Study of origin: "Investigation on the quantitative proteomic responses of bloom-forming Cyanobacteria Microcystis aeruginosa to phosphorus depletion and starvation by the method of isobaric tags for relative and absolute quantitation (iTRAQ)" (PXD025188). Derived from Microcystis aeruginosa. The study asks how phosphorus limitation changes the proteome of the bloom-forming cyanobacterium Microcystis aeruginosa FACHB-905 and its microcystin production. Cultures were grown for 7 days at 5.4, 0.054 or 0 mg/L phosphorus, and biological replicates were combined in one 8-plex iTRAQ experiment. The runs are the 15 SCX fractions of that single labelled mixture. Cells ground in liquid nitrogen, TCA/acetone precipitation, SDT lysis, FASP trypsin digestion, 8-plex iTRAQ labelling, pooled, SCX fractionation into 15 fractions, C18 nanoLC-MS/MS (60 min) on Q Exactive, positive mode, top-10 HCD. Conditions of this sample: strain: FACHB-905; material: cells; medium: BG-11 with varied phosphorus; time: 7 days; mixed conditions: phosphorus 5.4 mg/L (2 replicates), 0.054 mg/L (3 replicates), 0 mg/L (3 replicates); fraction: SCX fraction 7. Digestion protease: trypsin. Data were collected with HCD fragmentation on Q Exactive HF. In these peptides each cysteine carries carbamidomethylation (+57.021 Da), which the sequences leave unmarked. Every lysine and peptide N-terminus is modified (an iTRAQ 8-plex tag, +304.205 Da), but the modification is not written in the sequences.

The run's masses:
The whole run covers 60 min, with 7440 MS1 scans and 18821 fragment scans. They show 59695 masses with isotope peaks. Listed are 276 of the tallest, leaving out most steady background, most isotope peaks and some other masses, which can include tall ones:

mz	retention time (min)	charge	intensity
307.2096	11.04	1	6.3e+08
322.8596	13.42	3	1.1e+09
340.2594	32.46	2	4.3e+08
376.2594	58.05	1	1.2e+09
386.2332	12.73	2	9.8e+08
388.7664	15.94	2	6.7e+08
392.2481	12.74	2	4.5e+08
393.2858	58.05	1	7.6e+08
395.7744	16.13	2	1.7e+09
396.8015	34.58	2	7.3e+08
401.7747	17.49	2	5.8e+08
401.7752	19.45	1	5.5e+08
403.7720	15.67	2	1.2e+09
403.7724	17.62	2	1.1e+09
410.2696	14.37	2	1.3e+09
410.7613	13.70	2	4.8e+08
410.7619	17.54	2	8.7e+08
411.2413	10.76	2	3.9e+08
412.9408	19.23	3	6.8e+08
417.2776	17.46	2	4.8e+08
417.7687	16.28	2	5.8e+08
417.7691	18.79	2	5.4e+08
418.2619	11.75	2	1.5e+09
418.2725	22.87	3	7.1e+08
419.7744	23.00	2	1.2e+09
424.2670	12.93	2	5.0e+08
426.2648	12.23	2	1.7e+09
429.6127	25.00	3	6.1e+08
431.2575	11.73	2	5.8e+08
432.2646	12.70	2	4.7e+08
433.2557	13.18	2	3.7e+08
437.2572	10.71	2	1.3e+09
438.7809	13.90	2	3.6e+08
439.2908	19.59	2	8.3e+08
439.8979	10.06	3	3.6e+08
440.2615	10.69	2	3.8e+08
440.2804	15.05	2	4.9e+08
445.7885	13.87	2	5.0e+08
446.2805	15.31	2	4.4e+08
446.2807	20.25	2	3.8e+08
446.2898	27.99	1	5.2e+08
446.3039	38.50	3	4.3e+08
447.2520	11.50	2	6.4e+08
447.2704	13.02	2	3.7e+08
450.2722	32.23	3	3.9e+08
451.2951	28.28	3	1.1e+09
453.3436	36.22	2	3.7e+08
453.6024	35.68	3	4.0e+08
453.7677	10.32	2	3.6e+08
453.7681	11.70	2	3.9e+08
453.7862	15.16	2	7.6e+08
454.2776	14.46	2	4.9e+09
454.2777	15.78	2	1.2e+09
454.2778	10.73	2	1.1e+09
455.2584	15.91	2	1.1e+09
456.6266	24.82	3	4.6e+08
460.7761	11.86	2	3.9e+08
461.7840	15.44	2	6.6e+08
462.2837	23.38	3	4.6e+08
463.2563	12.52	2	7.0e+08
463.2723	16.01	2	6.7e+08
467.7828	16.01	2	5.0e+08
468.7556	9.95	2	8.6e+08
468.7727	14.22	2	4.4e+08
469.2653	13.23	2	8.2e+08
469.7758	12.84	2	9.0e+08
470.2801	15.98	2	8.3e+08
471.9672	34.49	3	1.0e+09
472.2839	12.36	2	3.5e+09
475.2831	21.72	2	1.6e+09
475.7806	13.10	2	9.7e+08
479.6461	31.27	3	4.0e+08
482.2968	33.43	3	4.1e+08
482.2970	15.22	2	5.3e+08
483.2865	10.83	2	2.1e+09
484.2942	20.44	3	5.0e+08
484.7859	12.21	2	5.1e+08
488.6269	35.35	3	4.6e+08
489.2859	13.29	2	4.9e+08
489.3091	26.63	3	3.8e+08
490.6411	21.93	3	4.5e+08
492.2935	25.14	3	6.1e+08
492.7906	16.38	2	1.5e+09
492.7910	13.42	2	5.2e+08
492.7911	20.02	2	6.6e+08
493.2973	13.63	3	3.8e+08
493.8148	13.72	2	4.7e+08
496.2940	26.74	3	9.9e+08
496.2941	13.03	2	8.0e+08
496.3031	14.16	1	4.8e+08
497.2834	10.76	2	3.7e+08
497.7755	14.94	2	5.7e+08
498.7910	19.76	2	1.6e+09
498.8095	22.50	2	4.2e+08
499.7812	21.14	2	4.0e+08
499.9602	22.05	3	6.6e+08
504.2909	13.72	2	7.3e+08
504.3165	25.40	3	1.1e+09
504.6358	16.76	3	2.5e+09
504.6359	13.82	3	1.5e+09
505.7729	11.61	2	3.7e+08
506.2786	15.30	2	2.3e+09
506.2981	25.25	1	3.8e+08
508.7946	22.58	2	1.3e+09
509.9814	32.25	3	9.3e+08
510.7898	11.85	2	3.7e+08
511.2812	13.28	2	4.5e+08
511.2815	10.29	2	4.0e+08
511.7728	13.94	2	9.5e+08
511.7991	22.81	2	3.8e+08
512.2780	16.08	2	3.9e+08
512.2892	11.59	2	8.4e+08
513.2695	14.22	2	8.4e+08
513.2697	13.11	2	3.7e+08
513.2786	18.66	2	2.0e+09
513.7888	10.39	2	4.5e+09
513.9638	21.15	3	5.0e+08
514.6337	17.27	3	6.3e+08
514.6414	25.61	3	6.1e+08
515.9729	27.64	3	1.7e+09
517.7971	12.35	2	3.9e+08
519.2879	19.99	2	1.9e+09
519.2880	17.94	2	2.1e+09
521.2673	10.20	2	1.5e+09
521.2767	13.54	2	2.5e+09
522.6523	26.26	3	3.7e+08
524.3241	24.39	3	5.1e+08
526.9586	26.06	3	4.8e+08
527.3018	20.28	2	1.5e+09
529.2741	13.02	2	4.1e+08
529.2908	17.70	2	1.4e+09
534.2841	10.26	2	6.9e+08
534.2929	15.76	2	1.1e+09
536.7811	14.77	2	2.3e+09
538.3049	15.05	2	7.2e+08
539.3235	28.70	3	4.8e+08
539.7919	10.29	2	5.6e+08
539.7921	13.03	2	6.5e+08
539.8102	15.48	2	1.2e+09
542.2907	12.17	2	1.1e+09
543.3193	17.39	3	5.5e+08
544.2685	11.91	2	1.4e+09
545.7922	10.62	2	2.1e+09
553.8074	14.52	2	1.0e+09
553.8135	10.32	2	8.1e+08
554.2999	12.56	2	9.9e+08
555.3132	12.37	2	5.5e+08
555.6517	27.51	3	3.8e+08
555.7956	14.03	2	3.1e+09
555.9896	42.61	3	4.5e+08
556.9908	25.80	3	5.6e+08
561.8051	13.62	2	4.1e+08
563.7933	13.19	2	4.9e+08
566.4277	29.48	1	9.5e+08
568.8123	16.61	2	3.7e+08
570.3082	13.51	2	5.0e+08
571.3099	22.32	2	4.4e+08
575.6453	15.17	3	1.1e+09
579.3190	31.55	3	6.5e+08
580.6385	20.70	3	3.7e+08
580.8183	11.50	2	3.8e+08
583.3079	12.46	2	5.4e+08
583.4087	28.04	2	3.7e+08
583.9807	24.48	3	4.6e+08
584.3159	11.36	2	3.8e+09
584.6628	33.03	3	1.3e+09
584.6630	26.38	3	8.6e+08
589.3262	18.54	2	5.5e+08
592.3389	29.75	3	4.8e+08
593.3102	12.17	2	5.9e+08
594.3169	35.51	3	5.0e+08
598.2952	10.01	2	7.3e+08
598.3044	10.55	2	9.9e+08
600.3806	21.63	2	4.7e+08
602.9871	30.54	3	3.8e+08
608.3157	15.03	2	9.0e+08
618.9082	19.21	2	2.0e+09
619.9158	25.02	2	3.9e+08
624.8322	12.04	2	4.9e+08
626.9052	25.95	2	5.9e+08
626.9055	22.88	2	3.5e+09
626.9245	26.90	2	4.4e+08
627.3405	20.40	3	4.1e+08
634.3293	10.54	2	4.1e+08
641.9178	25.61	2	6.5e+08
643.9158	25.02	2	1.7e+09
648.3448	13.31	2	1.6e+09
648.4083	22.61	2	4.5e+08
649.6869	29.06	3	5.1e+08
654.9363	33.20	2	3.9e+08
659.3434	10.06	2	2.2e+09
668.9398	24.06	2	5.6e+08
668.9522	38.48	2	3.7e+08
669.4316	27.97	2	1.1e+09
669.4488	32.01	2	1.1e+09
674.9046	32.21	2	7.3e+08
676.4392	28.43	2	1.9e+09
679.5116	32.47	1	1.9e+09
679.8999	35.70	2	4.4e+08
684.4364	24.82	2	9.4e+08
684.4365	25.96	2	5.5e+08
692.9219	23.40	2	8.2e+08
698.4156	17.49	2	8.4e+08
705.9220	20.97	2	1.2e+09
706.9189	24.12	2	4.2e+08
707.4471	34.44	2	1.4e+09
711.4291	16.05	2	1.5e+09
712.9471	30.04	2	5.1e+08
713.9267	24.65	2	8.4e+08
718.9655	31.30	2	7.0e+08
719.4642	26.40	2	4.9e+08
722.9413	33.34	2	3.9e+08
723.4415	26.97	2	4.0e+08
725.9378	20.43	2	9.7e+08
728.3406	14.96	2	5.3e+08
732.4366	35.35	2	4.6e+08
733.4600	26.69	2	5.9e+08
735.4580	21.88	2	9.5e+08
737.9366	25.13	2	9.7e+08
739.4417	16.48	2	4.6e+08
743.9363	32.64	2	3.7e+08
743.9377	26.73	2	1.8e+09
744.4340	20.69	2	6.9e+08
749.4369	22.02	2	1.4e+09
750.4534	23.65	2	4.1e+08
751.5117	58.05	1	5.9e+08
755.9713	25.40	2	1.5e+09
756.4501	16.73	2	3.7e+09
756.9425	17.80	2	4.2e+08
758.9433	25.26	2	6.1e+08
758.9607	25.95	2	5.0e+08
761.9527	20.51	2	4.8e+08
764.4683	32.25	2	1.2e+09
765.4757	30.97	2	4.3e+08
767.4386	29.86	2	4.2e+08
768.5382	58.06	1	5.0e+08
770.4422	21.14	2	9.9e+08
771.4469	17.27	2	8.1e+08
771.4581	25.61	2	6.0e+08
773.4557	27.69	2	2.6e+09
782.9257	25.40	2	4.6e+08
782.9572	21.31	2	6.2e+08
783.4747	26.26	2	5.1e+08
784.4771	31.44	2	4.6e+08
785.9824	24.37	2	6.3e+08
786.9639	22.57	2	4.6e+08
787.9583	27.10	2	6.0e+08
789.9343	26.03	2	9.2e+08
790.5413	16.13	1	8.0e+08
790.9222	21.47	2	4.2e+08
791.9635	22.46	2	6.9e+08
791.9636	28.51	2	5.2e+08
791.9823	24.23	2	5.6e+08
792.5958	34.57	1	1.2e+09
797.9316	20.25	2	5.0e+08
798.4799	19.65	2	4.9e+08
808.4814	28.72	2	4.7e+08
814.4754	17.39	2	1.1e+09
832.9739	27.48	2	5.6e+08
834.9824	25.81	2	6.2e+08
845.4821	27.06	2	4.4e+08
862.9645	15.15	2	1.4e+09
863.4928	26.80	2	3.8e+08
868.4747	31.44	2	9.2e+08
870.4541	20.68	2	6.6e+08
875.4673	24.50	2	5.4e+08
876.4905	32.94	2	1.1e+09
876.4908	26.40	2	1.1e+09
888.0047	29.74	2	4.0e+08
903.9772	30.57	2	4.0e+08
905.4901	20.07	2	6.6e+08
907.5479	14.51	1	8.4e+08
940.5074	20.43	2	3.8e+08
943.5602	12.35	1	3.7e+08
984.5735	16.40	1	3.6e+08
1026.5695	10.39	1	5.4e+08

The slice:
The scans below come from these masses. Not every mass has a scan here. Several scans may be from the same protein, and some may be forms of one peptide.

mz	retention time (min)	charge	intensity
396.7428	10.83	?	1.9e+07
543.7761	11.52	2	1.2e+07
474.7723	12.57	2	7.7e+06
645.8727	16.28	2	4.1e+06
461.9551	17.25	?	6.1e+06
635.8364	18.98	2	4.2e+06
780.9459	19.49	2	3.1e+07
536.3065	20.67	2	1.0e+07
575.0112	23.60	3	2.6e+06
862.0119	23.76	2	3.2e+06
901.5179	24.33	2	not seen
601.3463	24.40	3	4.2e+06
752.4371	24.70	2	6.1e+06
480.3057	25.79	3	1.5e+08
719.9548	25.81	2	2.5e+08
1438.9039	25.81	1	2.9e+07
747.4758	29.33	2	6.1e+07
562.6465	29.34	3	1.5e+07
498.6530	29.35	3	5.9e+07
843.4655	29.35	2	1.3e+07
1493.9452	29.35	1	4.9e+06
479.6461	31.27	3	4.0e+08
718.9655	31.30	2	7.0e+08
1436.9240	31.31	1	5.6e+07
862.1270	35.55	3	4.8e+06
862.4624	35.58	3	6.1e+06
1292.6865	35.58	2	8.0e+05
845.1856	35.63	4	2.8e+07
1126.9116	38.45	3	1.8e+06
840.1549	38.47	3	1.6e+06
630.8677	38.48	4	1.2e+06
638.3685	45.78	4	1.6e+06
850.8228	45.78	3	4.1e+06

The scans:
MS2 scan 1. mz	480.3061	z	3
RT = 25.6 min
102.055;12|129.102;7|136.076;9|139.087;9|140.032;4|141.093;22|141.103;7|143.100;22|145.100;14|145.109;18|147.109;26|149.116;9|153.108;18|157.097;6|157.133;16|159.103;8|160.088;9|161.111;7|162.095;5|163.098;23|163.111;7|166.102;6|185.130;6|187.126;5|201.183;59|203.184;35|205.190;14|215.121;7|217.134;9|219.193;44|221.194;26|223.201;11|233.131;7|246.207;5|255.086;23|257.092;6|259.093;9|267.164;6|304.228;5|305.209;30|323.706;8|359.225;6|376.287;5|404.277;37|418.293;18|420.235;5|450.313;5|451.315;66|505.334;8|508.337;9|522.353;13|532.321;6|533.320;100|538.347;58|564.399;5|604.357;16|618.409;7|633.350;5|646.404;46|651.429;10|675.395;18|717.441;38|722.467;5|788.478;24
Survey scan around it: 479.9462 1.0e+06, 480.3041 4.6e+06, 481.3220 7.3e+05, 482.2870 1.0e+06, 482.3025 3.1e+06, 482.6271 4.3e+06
Sequence: VEIAAISK
Probability correct: 99%
Protein: Phycobilisome rod linker polypeptide (cpcC1, B0JHB8)
Interpreted peaks: imm(E) at 102.055; whole tag at 305.209; a1 at 376.287; b1 at 404.277; y1 at 451.315; b2 at 533.320; y2 at 538.347; a3 at 618.409; b3 at 646.404; y3 at 651.429; b4 at 717.441; y4 at 722.467; b5 at 788.478

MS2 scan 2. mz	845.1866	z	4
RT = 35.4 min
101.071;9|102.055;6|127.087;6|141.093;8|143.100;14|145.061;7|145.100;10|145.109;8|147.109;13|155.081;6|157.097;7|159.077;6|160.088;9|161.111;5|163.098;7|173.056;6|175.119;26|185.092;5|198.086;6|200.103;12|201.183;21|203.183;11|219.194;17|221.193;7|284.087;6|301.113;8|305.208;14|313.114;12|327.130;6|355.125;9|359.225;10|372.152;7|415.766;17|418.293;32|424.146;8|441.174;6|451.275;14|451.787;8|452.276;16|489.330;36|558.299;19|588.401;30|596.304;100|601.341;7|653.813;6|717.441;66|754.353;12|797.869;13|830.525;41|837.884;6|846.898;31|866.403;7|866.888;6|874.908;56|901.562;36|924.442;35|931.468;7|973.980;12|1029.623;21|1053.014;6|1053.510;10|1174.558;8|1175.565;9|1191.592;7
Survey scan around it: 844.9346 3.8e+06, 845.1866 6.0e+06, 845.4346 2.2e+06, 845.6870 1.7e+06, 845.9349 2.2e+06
Sequence: LAVELAQN(+0.98)GASAVVGPSGGSDGWAYRPSAQR selected as M+1
Probability correct: 45%
Alternatives: LAVELAQNGASAVVGPSGGSDGWAYRPSAQR selected as M+2 (40%)
A deamidated peptide is hard to tell from a heavier isotope of the unmodified one.
Protein: Phycobilisome rod linker polypeptide (cpcC1, B0JHB8)
Interpreted peaks for the first candidate: imm(Q) at 101.071; imm(E) at 102.055; GP-CO internal at 127.087; SG internal at 145.061; GP internal at 155.081; VG internal at 157.097; AS internal at 159.077; N(+0.98)G internal at 173.056; y1 at 175.119; PS internal at 185.092; AQ internal at 200.103; QN(+0.98)G internal at 301.113; AQN(+0.98)G internal at 372.152; b1 at 418.293; b2 at 489.330; y5 at 558.299; b3 at 588.401; y10^2 at 596.304; y11^2 at 653.813; b4 at 717.441; y14^2 at 754.353; y15^2 at 797.869; b5 at 830.525; y16-NH3^2 at 837.884; y17-NH3^2 at 866.403; y17^2 at 874.908; b6 at 901.562; y18^2 at 924.442; y8-NH3 at 931.468; y19^2 at 973.980; b7 at 1029.623; y21^2 at 1053.014; y21^2 13C at 1053.510; y24^2 at 1174.558; y10 at 1191.592

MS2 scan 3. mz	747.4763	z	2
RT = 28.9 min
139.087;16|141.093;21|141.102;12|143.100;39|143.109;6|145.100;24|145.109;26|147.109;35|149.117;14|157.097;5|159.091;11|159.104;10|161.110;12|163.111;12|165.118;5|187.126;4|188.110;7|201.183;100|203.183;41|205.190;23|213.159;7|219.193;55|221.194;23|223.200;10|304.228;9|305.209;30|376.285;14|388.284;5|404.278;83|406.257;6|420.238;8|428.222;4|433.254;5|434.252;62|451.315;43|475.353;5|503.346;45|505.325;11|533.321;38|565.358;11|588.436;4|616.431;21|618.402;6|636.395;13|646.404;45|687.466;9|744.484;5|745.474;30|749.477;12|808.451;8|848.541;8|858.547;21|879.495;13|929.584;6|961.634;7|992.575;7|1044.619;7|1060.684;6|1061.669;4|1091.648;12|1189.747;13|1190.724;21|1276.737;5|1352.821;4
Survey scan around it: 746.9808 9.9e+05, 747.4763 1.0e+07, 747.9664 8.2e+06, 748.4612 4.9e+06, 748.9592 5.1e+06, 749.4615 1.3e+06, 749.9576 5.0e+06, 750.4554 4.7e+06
Sequence: EVLVLANK
Probability correct: 99%
Protein: 6-phosphogluconate dehydrogenase, decarboxylating (MAE_15220, B0JV10)
Interpreted peaks: whole tag at 305.209; a1 at 406.257; b1 at 434.252; y1 at 451.315; a2 at 505.325; b2 at 533.321; y2 at 565.358; a3 at 618.402; y3 at 636.395; b3 at 646.404; b4 at 745.474; y4 at 749.477; y5 at 848.541; b5 at 858.547; b6 at 929.584; y6 at 961.634; y7 at 1060.684

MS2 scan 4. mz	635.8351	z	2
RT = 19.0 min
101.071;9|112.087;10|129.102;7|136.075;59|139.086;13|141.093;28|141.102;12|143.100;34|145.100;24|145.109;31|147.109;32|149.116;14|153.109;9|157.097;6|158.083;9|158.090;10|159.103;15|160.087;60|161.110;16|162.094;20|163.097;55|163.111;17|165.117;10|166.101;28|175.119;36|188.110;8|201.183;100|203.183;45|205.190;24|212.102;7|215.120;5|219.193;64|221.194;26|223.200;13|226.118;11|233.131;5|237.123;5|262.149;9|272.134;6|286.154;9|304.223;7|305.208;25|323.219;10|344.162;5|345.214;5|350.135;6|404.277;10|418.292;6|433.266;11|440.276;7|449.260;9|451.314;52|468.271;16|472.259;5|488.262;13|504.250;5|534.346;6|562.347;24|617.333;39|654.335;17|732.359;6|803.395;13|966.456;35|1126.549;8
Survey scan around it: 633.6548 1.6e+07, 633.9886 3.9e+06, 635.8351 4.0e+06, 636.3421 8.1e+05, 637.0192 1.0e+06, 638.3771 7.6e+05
Sequence: YADLSQNR
Probability correct: 99%
Protein: Arginine--tRNA ligase (argS, B0JLI8)
Interpreted peaks: imm(Q) at 101.071; imm(R-NH3) at 112.087; imm(Y) at 136.075; y1-NH3 at 158.090; y1 at 175.119; y2-NH3 at 272.134; whole tag at 305.208; a1 at 440.276; b1 at 468.271; y4 at 504.250; y5 at 617.333; b3 at 654.335; y6 at 732.359; y7 at 803.395

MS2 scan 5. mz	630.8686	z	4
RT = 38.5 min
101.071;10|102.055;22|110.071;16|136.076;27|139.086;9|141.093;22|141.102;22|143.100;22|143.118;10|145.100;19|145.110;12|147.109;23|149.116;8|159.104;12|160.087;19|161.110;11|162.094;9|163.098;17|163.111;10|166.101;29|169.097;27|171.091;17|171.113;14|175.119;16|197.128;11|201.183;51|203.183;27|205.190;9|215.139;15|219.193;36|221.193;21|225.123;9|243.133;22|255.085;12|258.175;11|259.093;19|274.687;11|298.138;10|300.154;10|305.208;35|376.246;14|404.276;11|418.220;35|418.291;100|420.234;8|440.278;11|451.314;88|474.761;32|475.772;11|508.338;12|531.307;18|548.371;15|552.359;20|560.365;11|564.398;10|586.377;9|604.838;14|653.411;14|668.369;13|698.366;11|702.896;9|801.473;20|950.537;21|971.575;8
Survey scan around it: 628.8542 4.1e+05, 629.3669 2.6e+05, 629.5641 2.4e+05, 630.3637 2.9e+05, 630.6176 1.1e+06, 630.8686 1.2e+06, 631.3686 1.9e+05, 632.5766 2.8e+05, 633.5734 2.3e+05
Sequence: LPASQIGLEIEIPAETTK selected as M+2
Probability correct: 90%
Protein: Trigger factor (tig, B0JL93)
Interpreted peaks: imm(Q) at 101.071; imm(E) at 102.055; PAE internal at 298.138; GLE internal at 300.154; whole tag at 305.208; b1 at 418.291; y1 at 451.314; y6^2 at 475.772; y2 at 552.359; b3 at 586.377; y3 at 653.411; b5 at 801.473; y6 at 950.537; b7 at 971.575

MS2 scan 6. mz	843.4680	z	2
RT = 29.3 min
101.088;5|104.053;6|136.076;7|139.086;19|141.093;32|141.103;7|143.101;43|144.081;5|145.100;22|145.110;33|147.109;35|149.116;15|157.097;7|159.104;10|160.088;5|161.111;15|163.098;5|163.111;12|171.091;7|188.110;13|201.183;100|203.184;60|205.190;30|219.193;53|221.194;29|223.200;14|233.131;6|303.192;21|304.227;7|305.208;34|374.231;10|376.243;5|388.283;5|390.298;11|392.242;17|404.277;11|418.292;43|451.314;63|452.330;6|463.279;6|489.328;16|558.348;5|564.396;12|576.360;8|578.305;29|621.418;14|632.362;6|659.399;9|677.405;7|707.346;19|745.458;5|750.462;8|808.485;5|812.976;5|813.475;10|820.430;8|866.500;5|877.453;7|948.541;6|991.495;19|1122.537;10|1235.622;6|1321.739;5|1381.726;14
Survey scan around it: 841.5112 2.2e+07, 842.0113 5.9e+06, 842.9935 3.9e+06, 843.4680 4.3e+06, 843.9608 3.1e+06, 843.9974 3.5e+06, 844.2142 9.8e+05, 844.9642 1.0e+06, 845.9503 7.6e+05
Sequence: SADELGNMLK
Probability correct: 99%
Protein: Biotin carboxylase (accC, B0JVF9)
Interpreted peaks: imm(M) at 104.053; whole tag at 305.208; b1 at 392.242; y1 at 451.314; b2 at 463.279; y2 at 564.396; b3 at 578.305; b4 at 707.346; b5 at 820.430; y5 at 866.500; b6 at 877.453; b7 at 991.495; b8 at 1122.537; b9 at 1235.622

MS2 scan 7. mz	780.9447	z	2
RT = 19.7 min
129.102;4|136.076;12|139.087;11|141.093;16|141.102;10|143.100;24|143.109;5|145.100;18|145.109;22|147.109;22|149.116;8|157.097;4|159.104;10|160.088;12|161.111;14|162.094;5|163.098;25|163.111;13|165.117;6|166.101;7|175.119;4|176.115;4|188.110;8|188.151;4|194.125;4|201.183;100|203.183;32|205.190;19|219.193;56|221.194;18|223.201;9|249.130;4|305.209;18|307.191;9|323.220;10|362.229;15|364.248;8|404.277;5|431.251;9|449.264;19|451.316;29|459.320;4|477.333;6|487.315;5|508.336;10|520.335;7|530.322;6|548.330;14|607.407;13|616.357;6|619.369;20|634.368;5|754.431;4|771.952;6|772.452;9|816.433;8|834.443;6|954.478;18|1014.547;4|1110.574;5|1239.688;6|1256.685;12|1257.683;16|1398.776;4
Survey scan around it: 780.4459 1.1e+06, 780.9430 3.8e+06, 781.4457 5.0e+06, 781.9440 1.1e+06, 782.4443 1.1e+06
Sequence: GSVAYGDVGK
Probability correct: 99%
Protein: Phycobilisome rod linker polypeptide (cpcC1, B0JHB8)
Interpreted peaks: imm(Y) at 136.076; whole tag at 305.209; b1 at 362.229; b2-H2O at 431.251; b2 at 449.264; y1 at 451.316; y2 at 508.336; a3 at 520.335; b3-H2O at 530.322; b3 at 548.330; y3 at 607.407; b4 at 619.369; b7 at 954.478; b9 at 1110.574

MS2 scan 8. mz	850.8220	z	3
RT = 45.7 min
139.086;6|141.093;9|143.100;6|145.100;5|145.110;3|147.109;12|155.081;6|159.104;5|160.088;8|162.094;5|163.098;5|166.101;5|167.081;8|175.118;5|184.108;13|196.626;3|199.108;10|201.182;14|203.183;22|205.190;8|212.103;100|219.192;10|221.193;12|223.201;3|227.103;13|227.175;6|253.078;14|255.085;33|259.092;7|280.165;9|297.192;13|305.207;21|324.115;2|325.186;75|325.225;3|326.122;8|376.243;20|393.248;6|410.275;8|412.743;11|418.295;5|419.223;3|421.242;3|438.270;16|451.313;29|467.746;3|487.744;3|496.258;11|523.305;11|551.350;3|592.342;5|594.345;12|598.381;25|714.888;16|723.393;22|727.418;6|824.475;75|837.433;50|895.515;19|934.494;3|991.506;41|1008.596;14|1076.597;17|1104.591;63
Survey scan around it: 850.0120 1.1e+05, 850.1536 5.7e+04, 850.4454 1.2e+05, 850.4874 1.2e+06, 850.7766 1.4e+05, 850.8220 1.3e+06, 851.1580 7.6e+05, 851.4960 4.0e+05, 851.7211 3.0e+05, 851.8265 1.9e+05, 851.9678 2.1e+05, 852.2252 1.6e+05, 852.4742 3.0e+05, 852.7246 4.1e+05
Sequence: AFAENPGLPNLLLAPEFK selected as M+1
Probability correct: 99%
Protein: 6-phosphogluconate dehydrogenase, decarboxylating (MAE_15220, B0JV10)
Interpreted peaks: whole tag at 305.207; LPN internal at 325.186; b1 at 376.243; y4^2 at 412.743; LPNL internal at 438.270; y1 at 451.313; PNLLL internal at 551.350; PGLPNL internal at 592.342; b3 at 594.345; y2 at 598.381; b4 at 723.393; y3 at 727.418; y4 at 824.475; b5 at 837.433; y5 at 895.515; b6 at 934.494; b7 at 991.506; y6 at 1008.596; a8 at 1076.597; b8 at 1104.591

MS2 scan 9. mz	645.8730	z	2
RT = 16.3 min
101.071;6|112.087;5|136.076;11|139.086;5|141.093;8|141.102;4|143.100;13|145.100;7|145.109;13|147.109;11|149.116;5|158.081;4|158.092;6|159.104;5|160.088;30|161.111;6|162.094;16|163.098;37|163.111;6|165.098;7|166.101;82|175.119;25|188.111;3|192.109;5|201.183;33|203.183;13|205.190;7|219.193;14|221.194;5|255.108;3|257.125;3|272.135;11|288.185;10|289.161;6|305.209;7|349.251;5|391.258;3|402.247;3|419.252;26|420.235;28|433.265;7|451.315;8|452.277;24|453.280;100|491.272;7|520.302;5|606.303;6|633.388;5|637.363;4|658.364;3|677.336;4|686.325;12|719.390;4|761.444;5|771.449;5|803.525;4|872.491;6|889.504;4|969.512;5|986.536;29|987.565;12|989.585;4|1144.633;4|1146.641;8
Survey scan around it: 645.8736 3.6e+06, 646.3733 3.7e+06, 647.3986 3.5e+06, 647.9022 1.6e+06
Sequence: NTLQQINR
Probability correct: 99%
Protein: Phycobilisome rod linker polypeptide (cpcC1, B0JHB8)
Interpreted peaks: imm(Q) at 101.071; imm(R-NH3) at 112.087; y1-NH3 at 158.092; y1 at 175.119; y2-NH3 at 272.135; y2 at 289.161; a1 at 391.258; y3 at 402.247; b1 at 419.252; b2 at 520.302; b3 at 633.388; precursor-NH3^2 at 637.363; y5 at 658.364; b4 at 761.444; y6 at 771.449; y7 at 872.491; b5 at 889.504

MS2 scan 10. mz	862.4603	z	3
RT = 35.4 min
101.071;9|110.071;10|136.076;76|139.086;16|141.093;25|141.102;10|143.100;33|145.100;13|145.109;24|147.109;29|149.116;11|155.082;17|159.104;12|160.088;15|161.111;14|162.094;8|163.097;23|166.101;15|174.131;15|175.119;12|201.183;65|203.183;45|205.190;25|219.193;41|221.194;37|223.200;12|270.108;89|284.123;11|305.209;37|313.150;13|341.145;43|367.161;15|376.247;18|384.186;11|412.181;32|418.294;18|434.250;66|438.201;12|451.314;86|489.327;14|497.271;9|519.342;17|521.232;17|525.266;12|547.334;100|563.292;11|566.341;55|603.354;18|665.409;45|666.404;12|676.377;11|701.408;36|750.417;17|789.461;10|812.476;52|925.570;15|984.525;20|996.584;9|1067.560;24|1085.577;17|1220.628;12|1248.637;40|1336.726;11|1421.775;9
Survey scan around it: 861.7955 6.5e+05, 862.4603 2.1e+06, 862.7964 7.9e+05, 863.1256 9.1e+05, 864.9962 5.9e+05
Sequence: ELPGPGETYPGDAALFVN(+0.98)K selected as M+1
Probability correct: 75%
Alternatives: anything else (25%)
Protein: 6-phosphogluconate dehydrogenase, decarboxylating (MAE_15220, B0JV10), if the peptide is right
Interpreted peaks: imm(Y) at 136.076; PG internal at 155.082; PGD internal at 270.108; PGE internal at 284.123; whole tag at 305.209; GPGE internal at 341.145; PGDAA internal at 412.181; b1 at 434.250; y1 at 451.314; a2 at 519.342; PGDAAL internal at 525.266; b2 at 547.334; y2 at 566.341; y3 at 665.409; b4 at 701.408; y4 at 812.476; y5 at 925.570; b7 at 984.525; y6 at 996.584; b8-H2O at 1067.560; b8 at 1085.577; b9 at 1248.637; y10 at 1336.726

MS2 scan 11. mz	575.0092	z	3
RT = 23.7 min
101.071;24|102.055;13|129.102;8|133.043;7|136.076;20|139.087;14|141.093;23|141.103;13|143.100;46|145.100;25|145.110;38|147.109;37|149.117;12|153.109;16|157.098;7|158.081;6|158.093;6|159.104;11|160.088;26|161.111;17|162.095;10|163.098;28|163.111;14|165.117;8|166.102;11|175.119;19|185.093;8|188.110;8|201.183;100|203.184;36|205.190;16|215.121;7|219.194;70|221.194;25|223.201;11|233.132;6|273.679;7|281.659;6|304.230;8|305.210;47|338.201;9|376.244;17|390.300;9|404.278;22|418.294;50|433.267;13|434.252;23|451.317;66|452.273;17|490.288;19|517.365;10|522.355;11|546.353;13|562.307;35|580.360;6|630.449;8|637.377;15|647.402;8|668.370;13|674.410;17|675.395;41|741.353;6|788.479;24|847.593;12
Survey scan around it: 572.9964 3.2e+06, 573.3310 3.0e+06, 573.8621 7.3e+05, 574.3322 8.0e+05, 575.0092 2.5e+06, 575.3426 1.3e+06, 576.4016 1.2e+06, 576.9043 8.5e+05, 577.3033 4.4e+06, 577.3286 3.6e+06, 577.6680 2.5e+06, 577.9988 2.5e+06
Sequence: EQILVAQGEK
Probability correct: 95%
Protein: Biotin carboxylase (accC, B0JVF9)
Interpreted peaks: imm(Q) at 101.071; imm(E) at 102.055; whole tag at 305.210; b1 at 434.252; y1 at 451.317; b2 at 562.307; y2 at 580.360; y3 at 637.377; a3 at 647.402; b3 at 675.395; b4 at 788.479

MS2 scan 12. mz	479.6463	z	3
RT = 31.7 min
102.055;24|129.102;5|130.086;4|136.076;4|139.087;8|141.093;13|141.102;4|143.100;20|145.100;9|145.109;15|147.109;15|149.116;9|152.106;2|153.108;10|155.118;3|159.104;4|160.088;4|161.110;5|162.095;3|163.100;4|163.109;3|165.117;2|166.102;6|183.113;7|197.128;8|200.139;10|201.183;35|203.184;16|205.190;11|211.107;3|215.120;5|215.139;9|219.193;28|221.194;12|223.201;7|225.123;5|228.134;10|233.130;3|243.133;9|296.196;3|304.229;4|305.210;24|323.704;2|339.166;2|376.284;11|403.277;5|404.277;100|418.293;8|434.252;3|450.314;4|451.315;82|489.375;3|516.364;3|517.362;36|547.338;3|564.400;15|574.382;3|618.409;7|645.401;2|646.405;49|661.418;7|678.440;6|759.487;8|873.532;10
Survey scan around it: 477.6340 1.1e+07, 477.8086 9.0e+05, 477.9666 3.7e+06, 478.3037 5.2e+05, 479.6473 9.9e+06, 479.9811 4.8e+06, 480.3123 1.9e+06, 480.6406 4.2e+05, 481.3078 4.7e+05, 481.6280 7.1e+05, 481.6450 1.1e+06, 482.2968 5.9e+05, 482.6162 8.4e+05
Sequence: VIELNIK
Probability correct: 99%
Protein: Phycobilisome rod linker polypeptide (cpcC1, B0JHB8)
Interpreted peaks: imm(E) at 102.055; LN-CO internal at 200.139; IE-CO internal at 215.139; IE-H2O internal at 225.123; LN internal at 228.134; IE internal at 243.133; whole tag at 305.210; a1 at 376.284; b1 at 404.277; y1 at 451.315; b2 at 517.362; y2 at 564.400; a3 at 618.409; b3 at 646.405; y3-NH3 at 661.418; y3 at 678.440; b4 at 759.487; b5 at 873.532

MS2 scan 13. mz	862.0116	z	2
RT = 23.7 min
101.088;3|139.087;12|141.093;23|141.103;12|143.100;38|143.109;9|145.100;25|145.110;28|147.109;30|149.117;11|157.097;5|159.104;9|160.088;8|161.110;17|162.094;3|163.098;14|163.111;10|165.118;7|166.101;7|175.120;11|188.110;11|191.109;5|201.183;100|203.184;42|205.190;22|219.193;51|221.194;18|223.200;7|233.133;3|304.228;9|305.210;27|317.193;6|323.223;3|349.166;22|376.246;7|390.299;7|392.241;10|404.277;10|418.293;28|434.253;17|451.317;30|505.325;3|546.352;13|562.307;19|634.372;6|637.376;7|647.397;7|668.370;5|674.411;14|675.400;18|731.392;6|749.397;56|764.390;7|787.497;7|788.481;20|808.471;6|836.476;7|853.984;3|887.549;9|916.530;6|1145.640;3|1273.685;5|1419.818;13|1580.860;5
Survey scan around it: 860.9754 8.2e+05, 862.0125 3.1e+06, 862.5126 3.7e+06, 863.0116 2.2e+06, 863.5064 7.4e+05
Same neutral mass as scan 11, at another charge and at about the same time. Recurring here: scan 11's b1, b2, b3, b4, y1 and y3.
Sequence: EQILVAQGEK
Probability correct: 80%
Alternatives: anything else (20%)
Protein: Biotin carboxylase (accC, B0JVF9), if the peptide is right
Interpreted peaks: whole tag at 305.210; b1 at 434.253; y1 at 451.317; b2 at 562.307; y3 at 637.376; a3 at 647.397; b3 at 675.400; b4 at 788.481; y5 at 836.476; b5 at 887.549

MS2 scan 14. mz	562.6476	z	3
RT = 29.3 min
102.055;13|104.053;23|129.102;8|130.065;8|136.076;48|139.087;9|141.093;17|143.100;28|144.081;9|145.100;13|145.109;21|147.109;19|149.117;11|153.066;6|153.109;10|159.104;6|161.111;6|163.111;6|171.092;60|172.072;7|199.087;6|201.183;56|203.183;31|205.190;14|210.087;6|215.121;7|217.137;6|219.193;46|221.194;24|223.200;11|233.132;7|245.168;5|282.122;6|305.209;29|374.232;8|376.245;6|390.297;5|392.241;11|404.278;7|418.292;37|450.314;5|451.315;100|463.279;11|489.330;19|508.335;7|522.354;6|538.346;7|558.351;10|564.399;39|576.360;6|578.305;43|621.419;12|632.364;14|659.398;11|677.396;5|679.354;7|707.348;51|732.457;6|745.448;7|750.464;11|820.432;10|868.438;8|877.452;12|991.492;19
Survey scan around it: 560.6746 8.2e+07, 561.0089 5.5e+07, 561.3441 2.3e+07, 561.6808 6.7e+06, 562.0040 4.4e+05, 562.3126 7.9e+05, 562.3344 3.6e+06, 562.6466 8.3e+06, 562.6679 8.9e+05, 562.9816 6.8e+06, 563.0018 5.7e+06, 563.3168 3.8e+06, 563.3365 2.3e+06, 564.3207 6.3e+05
Same neutral mass as scan 6, at another charge and at about the same time. The peaks in common include scan 6's b2, b3, b4, b5, b6, b7, y1 and y2.
Sequence: SADELGNMLK
Probability correct: 99%
Protein: Biotin carboxylase (accC, B0JVF9)
Interpreted peaks: imm(E) at 102.055; imm(M) at 104.053; whole tag at 305.209; b1 at 392.241; y1 at 451.315; b2 at 463.279; y2 at 564.399; b3 at 578.305; a4 at 679.354; b4 at 707.348; b5 at 820.432; b6 at 877.452; b7 at 991.492

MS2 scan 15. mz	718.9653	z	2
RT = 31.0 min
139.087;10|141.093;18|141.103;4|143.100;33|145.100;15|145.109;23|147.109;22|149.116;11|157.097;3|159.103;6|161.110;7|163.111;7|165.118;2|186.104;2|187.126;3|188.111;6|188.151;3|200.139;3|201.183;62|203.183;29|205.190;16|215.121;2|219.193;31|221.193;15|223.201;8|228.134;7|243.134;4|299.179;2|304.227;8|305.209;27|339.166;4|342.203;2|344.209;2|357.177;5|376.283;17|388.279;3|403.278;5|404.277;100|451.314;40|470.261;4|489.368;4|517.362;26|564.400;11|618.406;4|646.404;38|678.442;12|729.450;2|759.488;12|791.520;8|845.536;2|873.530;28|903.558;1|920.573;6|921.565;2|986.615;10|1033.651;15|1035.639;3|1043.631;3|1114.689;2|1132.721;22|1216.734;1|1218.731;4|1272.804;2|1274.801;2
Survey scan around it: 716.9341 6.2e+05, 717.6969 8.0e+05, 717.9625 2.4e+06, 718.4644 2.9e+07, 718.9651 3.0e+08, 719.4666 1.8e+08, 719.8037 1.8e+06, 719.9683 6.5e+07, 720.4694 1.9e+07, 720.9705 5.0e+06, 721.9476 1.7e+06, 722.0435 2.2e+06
Same neutral mass as scan 12, at another charge. Shared peaks include scan 12's b1, b2, b3, b4, b5, y1, y2 and y3.
Sequence: VIELNIK
Probability correct: 99%
Protein: Phycobilisome rod linker polypeptide (cpcC1, B0JHB8)
Interpreted peaks: LN-CO internal at 200.139; LN internal at 228.134; IE internal at 243.134; whole tag at 305.209; ELN-H2O internal at 339.166; ELN internal at 357.177; a1 at 376.283; b1 at 404.277; y1 at 451.314; IELN internal at 470.261; a2 at 489.368; b2 at 517.362; y2 at 564.400; a3 at 618.406; b3 at 646.404; y3 at 678.442; b4 at 759.488; y4 at 791.520; a5 at 845.536; b5 at 873.530; y5 at 920.573; b6 at 986.615; y6 at 1033.651

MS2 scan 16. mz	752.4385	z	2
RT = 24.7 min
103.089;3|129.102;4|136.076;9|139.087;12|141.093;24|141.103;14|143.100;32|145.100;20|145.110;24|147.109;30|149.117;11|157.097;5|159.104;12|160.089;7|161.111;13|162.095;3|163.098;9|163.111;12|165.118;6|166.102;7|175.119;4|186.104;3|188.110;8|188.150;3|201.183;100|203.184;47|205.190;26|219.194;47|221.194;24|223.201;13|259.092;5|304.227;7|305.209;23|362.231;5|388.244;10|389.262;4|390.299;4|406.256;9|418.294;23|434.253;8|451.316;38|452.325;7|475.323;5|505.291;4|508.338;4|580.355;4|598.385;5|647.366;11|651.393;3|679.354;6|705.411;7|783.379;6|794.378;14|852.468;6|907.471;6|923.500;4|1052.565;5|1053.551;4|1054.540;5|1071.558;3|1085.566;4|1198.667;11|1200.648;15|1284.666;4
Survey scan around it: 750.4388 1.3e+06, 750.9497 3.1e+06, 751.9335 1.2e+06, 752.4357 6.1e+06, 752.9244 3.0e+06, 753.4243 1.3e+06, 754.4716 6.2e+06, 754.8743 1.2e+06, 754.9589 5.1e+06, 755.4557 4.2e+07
Sequence: LGTEFAEK selected as M+1
Probability correct: 75%
Alternatives: anything else (25%)
Protein: Glutamyl-tRNA reductase (hemA, B0JKN4), if the peptide is right
Interpreted peaks: whole tag at 305.209; a1 at 390.299; b1 at 418.294; y1 at 451.316; b2 at 475.323; y2 at 580.355; y3 at 651.393; b4 at 705.411; b5 at 852.468; b6 at 923.500; b7 at 1052.565; y7 at 1085.566

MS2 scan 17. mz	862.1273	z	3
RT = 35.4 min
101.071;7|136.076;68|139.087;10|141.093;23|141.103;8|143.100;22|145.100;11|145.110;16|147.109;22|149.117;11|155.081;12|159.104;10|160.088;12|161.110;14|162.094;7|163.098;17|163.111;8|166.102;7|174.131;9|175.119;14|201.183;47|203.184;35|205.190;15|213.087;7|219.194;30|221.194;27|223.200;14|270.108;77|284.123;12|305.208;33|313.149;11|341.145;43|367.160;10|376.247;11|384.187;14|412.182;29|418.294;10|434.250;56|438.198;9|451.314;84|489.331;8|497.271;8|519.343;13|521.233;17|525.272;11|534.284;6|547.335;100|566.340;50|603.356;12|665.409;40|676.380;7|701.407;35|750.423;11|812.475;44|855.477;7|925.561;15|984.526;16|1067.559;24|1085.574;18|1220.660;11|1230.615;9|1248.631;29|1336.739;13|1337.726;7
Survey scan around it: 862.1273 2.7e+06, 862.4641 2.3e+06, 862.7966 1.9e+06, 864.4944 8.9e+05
Sequence: ELPGPGETYPGDAALFVN(+0.98)K
Probability correct: 99%
Protein: 6-phosphogluconate dehydrogenase, decarboxylating (MAE_15220, B0JV10)
Interpreted peaks: imm(Y) at 136.076; PG internal at 155.081; PGD internal at 270.108; PGE internal at 284.123; whole tag at 305.208; GPGE internal at 341.145; PGDAA internal at 412.182; b1 at 434.250; PGPGE internal at 438.198; y1 at 451.314; a2 at 519.343; b2 at 547.335; y2 at 566.340; y3 at 665.409; b4 at 701.407; y4 at 812.475; b6 at 855.477; y5 at 925.561; b7 at 984.526; b8-H2O at 1067.559; b8 at 1085.574; b9-H2O at 1230.615; b9 at 1248.631; y10 at 1336.739

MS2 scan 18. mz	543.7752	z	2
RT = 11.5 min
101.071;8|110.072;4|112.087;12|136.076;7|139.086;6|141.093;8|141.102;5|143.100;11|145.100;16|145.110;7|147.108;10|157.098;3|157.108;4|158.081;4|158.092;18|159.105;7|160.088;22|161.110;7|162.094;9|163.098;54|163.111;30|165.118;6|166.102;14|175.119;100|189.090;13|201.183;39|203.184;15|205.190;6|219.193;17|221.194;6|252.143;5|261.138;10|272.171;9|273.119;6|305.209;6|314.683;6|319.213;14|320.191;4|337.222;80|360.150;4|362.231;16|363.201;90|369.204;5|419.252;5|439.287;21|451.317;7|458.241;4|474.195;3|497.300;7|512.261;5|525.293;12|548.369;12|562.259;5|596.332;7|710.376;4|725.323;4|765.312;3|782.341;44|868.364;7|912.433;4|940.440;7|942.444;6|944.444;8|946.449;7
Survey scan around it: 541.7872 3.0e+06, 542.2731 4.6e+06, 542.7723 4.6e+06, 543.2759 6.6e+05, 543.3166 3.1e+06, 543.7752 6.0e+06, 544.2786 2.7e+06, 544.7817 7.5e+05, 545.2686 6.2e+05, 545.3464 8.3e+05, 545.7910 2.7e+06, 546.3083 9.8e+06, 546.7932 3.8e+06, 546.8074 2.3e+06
Sequence: GYANSDR
Probability correct: 95%
Protein: Phycobilisome rod linker polypeptide (cpcC1, B0JHB8)
Interpreted peaks: imm(R-NH3) at 112.087; imm(Y) at 136.076; y1-H2O at 157.108; y1-NH3 at 158.092; y1 at 175.119; y2-NH3 at 273.119; whole tag at 305.209; y3-NH3 at 360.150; b1 at 362.231; y4-NH3 at 474.195; a2 at 497.300; b2 at 525.293; y5 at 562.259; b3 at 596.332; b4 at 710.376; y6 at 725.323; b6 at 912.433

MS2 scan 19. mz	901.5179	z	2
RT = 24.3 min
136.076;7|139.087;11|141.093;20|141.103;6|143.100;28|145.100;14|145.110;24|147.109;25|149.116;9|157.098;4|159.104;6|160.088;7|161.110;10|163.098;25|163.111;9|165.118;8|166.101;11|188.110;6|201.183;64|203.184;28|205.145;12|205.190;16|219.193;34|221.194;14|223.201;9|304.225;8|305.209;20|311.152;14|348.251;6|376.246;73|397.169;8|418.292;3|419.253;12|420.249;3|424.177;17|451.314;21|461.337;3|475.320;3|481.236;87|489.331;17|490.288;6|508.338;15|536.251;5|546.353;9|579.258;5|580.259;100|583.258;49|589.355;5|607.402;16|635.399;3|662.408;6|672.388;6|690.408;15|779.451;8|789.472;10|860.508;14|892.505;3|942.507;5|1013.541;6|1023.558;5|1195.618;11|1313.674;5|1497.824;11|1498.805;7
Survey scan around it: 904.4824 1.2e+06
Relative to scan 7, this peptide measures about 241.15 Da heavier. The peaks in common include that scan's y1, y2 and y3. Shifted by that mass: scan 7's b2 to 690.408 (b5 here), b3 to 789.472 (b6 here), b4 to 860.508 (b7 here), b7 to 1195.618 (b10 here).
Sequence: ALGGSVAYGDVGK
Probability correct: 99%
Protein: Phycobilisome rod linker polypeptide (cpcC1, B0JHB8)
Interpreted peaks: imm(Y) at 136.076; whole tag at 305.209; a1 at 348.251; b1 at 376.246; y1 at 451.314; a2 at 461.337; b2 at 489.331; y2 at 508.338; b3 at 546.353; y3 at 607.402; a5 at 662.408; b5-H2O at 672.388; b5 at 690.408; y5 at 779.451; b6 at 789.472; b7 at 860.508; precursor-H2O^2 at 892.505; y6 at 942.507; y7 at 1013.541; b8 at 1023.558; b10 at 1195.618; y11 at 1313.674

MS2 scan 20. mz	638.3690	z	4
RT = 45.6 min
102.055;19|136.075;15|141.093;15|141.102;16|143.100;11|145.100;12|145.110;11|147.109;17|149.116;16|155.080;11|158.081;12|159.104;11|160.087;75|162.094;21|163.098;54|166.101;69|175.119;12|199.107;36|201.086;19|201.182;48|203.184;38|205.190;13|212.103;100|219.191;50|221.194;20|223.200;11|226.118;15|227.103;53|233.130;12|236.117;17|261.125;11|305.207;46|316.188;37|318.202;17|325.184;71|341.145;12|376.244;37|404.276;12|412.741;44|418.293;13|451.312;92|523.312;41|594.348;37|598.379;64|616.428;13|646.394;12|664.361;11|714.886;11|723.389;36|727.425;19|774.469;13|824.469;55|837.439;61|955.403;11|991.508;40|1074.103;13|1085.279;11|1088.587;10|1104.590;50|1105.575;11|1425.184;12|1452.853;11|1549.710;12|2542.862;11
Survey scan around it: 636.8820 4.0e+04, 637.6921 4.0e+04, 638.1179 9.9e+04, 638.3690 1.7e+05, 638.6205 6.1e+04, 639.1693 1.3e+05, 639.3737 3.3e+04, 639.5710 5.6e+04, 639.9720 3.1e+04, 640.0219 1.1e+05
Sequence: AFAENPGLPNLLLAPEFK selected as M+1
Probability correct: 98%
Protein: 6-phosphogluconate dehydrogenase, decarboxylating (MAE_15220, B0JV10)
Interpreted peaks: imm(E) at 102.055; whole tag at 305.207; LPN internal at 325.184; b1 at 376.244; y4^2 at 412.741; y1 at 451.312; b2 at 523.312; b3 at 594.348; y2 at 598.379; b4 at 723.389; y3 at 727.425; y4 at 824.469; b5 at 837.439; b7 at 991.508; b8 at 1104.590

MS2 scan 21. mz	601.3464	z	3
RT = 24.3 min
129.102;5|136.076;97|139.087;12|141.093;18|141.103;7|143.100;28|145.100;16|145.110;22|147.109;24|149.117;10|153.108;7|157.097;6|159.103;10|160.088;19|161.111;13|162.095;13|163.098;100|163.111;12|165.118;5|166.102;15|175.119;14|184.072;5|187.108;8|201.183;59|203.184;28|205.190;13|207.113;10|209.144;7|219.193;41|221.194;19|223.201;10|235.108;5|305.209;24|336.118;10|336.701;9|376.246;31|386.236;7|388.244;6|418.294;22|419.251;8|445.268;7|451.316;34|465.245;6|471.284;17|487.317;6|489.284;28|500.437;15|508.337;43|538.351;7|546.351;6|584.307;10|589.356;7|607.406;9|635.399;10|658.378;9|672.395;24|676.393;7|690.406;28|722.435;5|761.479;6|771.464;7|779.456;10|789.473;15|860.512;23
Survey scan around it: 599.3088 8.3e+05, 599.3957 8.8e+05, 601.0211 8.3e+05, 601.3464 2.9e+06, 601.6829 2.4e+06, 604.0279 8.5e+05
The same neutral mass as scan 19, at another charge and at about the same time. Recurring here: scan 19's b3, b5, b6, b7, y1, y2, y3 and y5.
Sequence: ALGGSVAYGDVGK
Probability correct: 99%
Protein: Phycobilisome rod linker polypeptide (cpcC1, B0JHB8)
Interpreted peaks: imm(Y) at 136.076; whole tag at 305.209; YGD internal at 336.118; b1 at 376.246; y1 at 451.316; y2 at 508.337; b3 at 546.351; y3 at 607.406; b5-H2O at 672.395; b5 at 690.406; y4 at 722.435; a6 at 761.479; b6-H2O at 771.464; y5 at 779.456; b6 at 789.473; b7 at 860.512

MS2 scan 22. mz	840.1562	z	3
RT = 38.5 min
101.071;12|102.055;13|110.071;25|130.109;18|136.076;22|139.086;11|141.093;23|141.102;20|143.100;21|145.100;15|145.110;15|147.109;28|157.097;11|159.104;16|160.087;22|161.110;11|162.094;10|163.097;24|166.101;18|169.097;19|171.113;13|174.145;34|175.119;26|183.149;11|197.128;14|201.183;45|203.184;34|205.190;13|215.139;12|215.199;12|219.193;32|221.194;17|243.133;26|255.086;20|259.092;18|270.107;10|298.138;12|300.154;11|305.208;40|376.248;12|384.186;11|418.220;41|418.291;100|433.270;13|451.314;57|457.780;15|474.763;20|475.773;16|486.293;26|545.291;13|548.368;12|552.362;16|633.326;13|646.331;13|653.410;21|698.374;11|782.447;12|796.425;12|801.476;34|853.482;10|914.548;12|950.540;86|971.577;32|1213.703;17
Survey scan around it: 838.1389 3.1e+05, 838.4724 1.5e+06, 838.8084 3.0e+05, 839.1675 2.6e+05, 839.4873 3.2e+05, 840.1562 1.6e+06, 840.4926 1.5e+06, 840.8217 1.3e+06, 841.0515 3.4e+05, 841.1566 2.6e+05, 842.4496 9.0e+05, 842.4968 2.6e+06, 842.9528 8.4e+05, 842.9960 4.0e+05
Sequence: LPASQIGLEIEIPAETTK
Probability correct: 99%
Protein: Trigger factor (tig, B0JL93)
Interpreted peaks: imm(Q) at 101.071; imm(E) at 102.055; PAE internal at 298.138; GLE internal at 300.154; whole tag at 305.208; PASQ internal at 384.186; b1 at 418.291; y1 at 451.314; y6^2 at 475.773; y2 at 552.362; y3 at 653.410; y4 at 782.447; b5 at 801.476; y5 at 853.482; b6 at 914.548; y6 at 950.540; b7 at 971.577; b9 at 1213.703

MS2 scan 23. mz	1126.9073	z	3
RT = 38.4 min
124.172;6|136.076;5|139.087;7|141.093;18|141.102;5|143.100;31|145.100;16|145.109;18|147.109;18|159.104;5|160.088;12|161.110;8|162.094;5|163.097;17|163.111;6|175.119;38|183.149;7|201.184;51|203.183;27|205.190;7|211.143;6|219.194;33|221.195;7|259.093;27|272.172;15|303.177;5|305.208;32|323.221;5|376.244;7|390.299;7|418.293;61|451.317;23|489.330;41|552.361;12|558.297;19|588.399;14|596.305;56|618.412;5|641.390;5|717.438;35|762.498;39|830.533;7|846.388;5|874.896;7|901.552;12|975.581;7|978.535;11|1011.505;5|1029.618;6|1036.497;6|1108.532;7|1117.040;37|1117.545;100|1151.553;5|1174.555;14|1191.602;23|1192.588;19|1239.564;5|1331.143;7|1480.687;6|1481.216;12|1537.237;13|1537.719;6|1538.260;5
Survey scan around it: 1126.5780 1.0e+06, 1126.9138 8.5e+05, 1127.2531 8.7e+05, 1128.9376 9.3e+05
Sequence: LAVELAQN(+0.98)GASAVVGPSGGSDGWAYRPSAQR selected as M+2
Probability correct: 90%
Protein: Phycobilisome rod linker polypeptide (cpcC1, B0JHB8)
Interpreted peaks: imm(Y) at 136.076; y1 at 175.119; y2 at 303.177; a1 at 390.299; b1 at 418.293; b2 at 489.330; y5 at 558.297; b3 at 588.399; y10^2 at 596.305; b4 at 717.438; b5 at 830.533; y16^2 at 846.388; y17^2 at 874.896; b6 at 901.552; b7 at 1029.618; y23-NH3^2 at 1108.532; y23^2 at 1117.040; y9-NH3 at 1117.545; y24^2 at 1174.555; y10 at 1191.602

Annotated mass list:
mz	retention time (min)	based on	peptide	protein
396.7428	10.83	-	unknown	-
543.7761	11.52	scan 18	GYANSDR	cpcC1
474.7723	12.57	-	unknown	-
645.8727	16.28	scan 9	NTLQQINR	cpcC1
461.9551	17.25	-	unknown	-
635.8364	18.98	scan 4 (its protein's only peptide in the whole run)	YADLSQNR	argS (rests on one peptide)
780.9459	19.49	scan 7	GSVAYGDVGK	cpcC1
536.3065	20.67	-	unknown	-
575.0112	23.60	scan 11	EQILVAQGEK	accC
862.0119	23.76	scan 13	EQILVAQGEK (uncertain)	accC, if the peptide is right
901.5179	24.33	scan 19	ALGGSVAYGDVGK	cpcC1
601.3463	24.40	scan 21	ALGGSVAYGDVGK	cpcC1
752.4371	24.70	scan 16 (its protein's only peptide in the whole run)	LGTEFAEK selected as M+1 (uncertain)	hemA, if the peptide is right (rests on one peptide)
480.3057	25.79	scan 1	VEIAAISK	cpcC1
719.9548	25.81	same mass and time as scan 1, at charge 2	VEIAAISK	cpcC1
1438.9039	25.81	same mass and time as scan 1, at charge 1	VEIAAISK	cpcC1
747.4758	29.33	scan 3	EVLVLANK	6-phosphogluconate dehydrogenase, decarboxylating (B0JV10)
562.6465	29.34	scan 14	SADELGNMLK	accC
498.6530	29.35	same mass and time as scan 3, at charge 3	EVLVLANK	6-phosphogluconate dehydrogenase, decarboxylating (B0JV10)
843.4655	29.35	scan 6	SADELGNMLK	accC
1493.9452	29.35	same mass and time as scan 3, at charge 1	EVLVLANK	6-phosphogluconate dehydrogenase, decarboxylating (B0JV10)
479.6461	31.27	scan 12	VIELNIK	cpcC1
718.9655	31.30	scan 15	VIELNIK	cpcC1
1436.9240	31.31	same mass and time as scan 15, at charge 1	VIELNIK	cpcC1
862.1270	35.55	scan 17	ELPGPGETYPGDAALFVN(+0.98)K	6-phosphogluconate dehydrogenase, decarboxylating (B0JV10)
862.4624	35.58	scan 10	ELPGPGETYPGDAALFVN(+0.98)K selected as M+1 (uncertain)	6-phosphogluconate dehydrogenase, decarboxylating (B0JV10), if the peptide is right
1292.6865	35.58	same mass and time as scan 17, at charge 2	ELPGPGETYPGDAALFVN(+0.98)K	6-phosphogluconate dehydrogenase, decarboxylating (B0JV10)
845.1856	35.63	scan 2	LAVELAQN(+0.98)GASAVVGPSGGSDGWAYRPSAQR selected as M+1 (uncertain)	cpcC1
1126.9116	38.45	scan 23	LAVELAQN(+0.98)GASAVVGPSGGSDGWAYRPSAQR selected as M+2	cpcC1
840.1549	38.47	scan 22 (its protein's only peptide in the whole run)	LPASQIGLEIEIPAETTK	tig (rests on one peptide)
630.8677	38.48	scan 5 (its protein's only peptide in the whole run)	LPASQIGLEIEIPAETTK selected as M+2	tig (rests on one peptide)
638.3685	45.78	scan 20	AFAENPGLPNLLLAPEFK selected as M+1	6-phosphogluconate dehydrogenase, decarboxylating (B0JV10)
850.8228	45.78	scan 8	AFAENPGLPNLLLAPEFK selected as M+1	6-phosphogluconate dehydrogenase, decarboxylating (B0JV10)

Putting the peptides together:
- Scans 1, 2, 7, 9, 12, 15, 18, 19, 21 and 23: 7 peptides of Phycobilisome rod linker polypeptide (cpcC1, B0JHB8). These scans cover residues 95-101, 174-180, 190-220, 226-238, 242-249 and 271-278 of its 292 residues.
- Scans 3, 8, 17 and 20: 3 peptides of 6-phosphogluconate dehydrogenase, decarboxylating (MAE_15220, B0JV10). These scans cover residues 305-323, 380-397 and 409-416 of its 475 residues. Scan 10 may belong here too.
- Scans 6, 11 and 14: 2 peptides of Biotin carboxylase (accC, B0JVF9). These scans cover residues 174-183 and 312-321 of its 448 residues. Scan 13 may belong here too.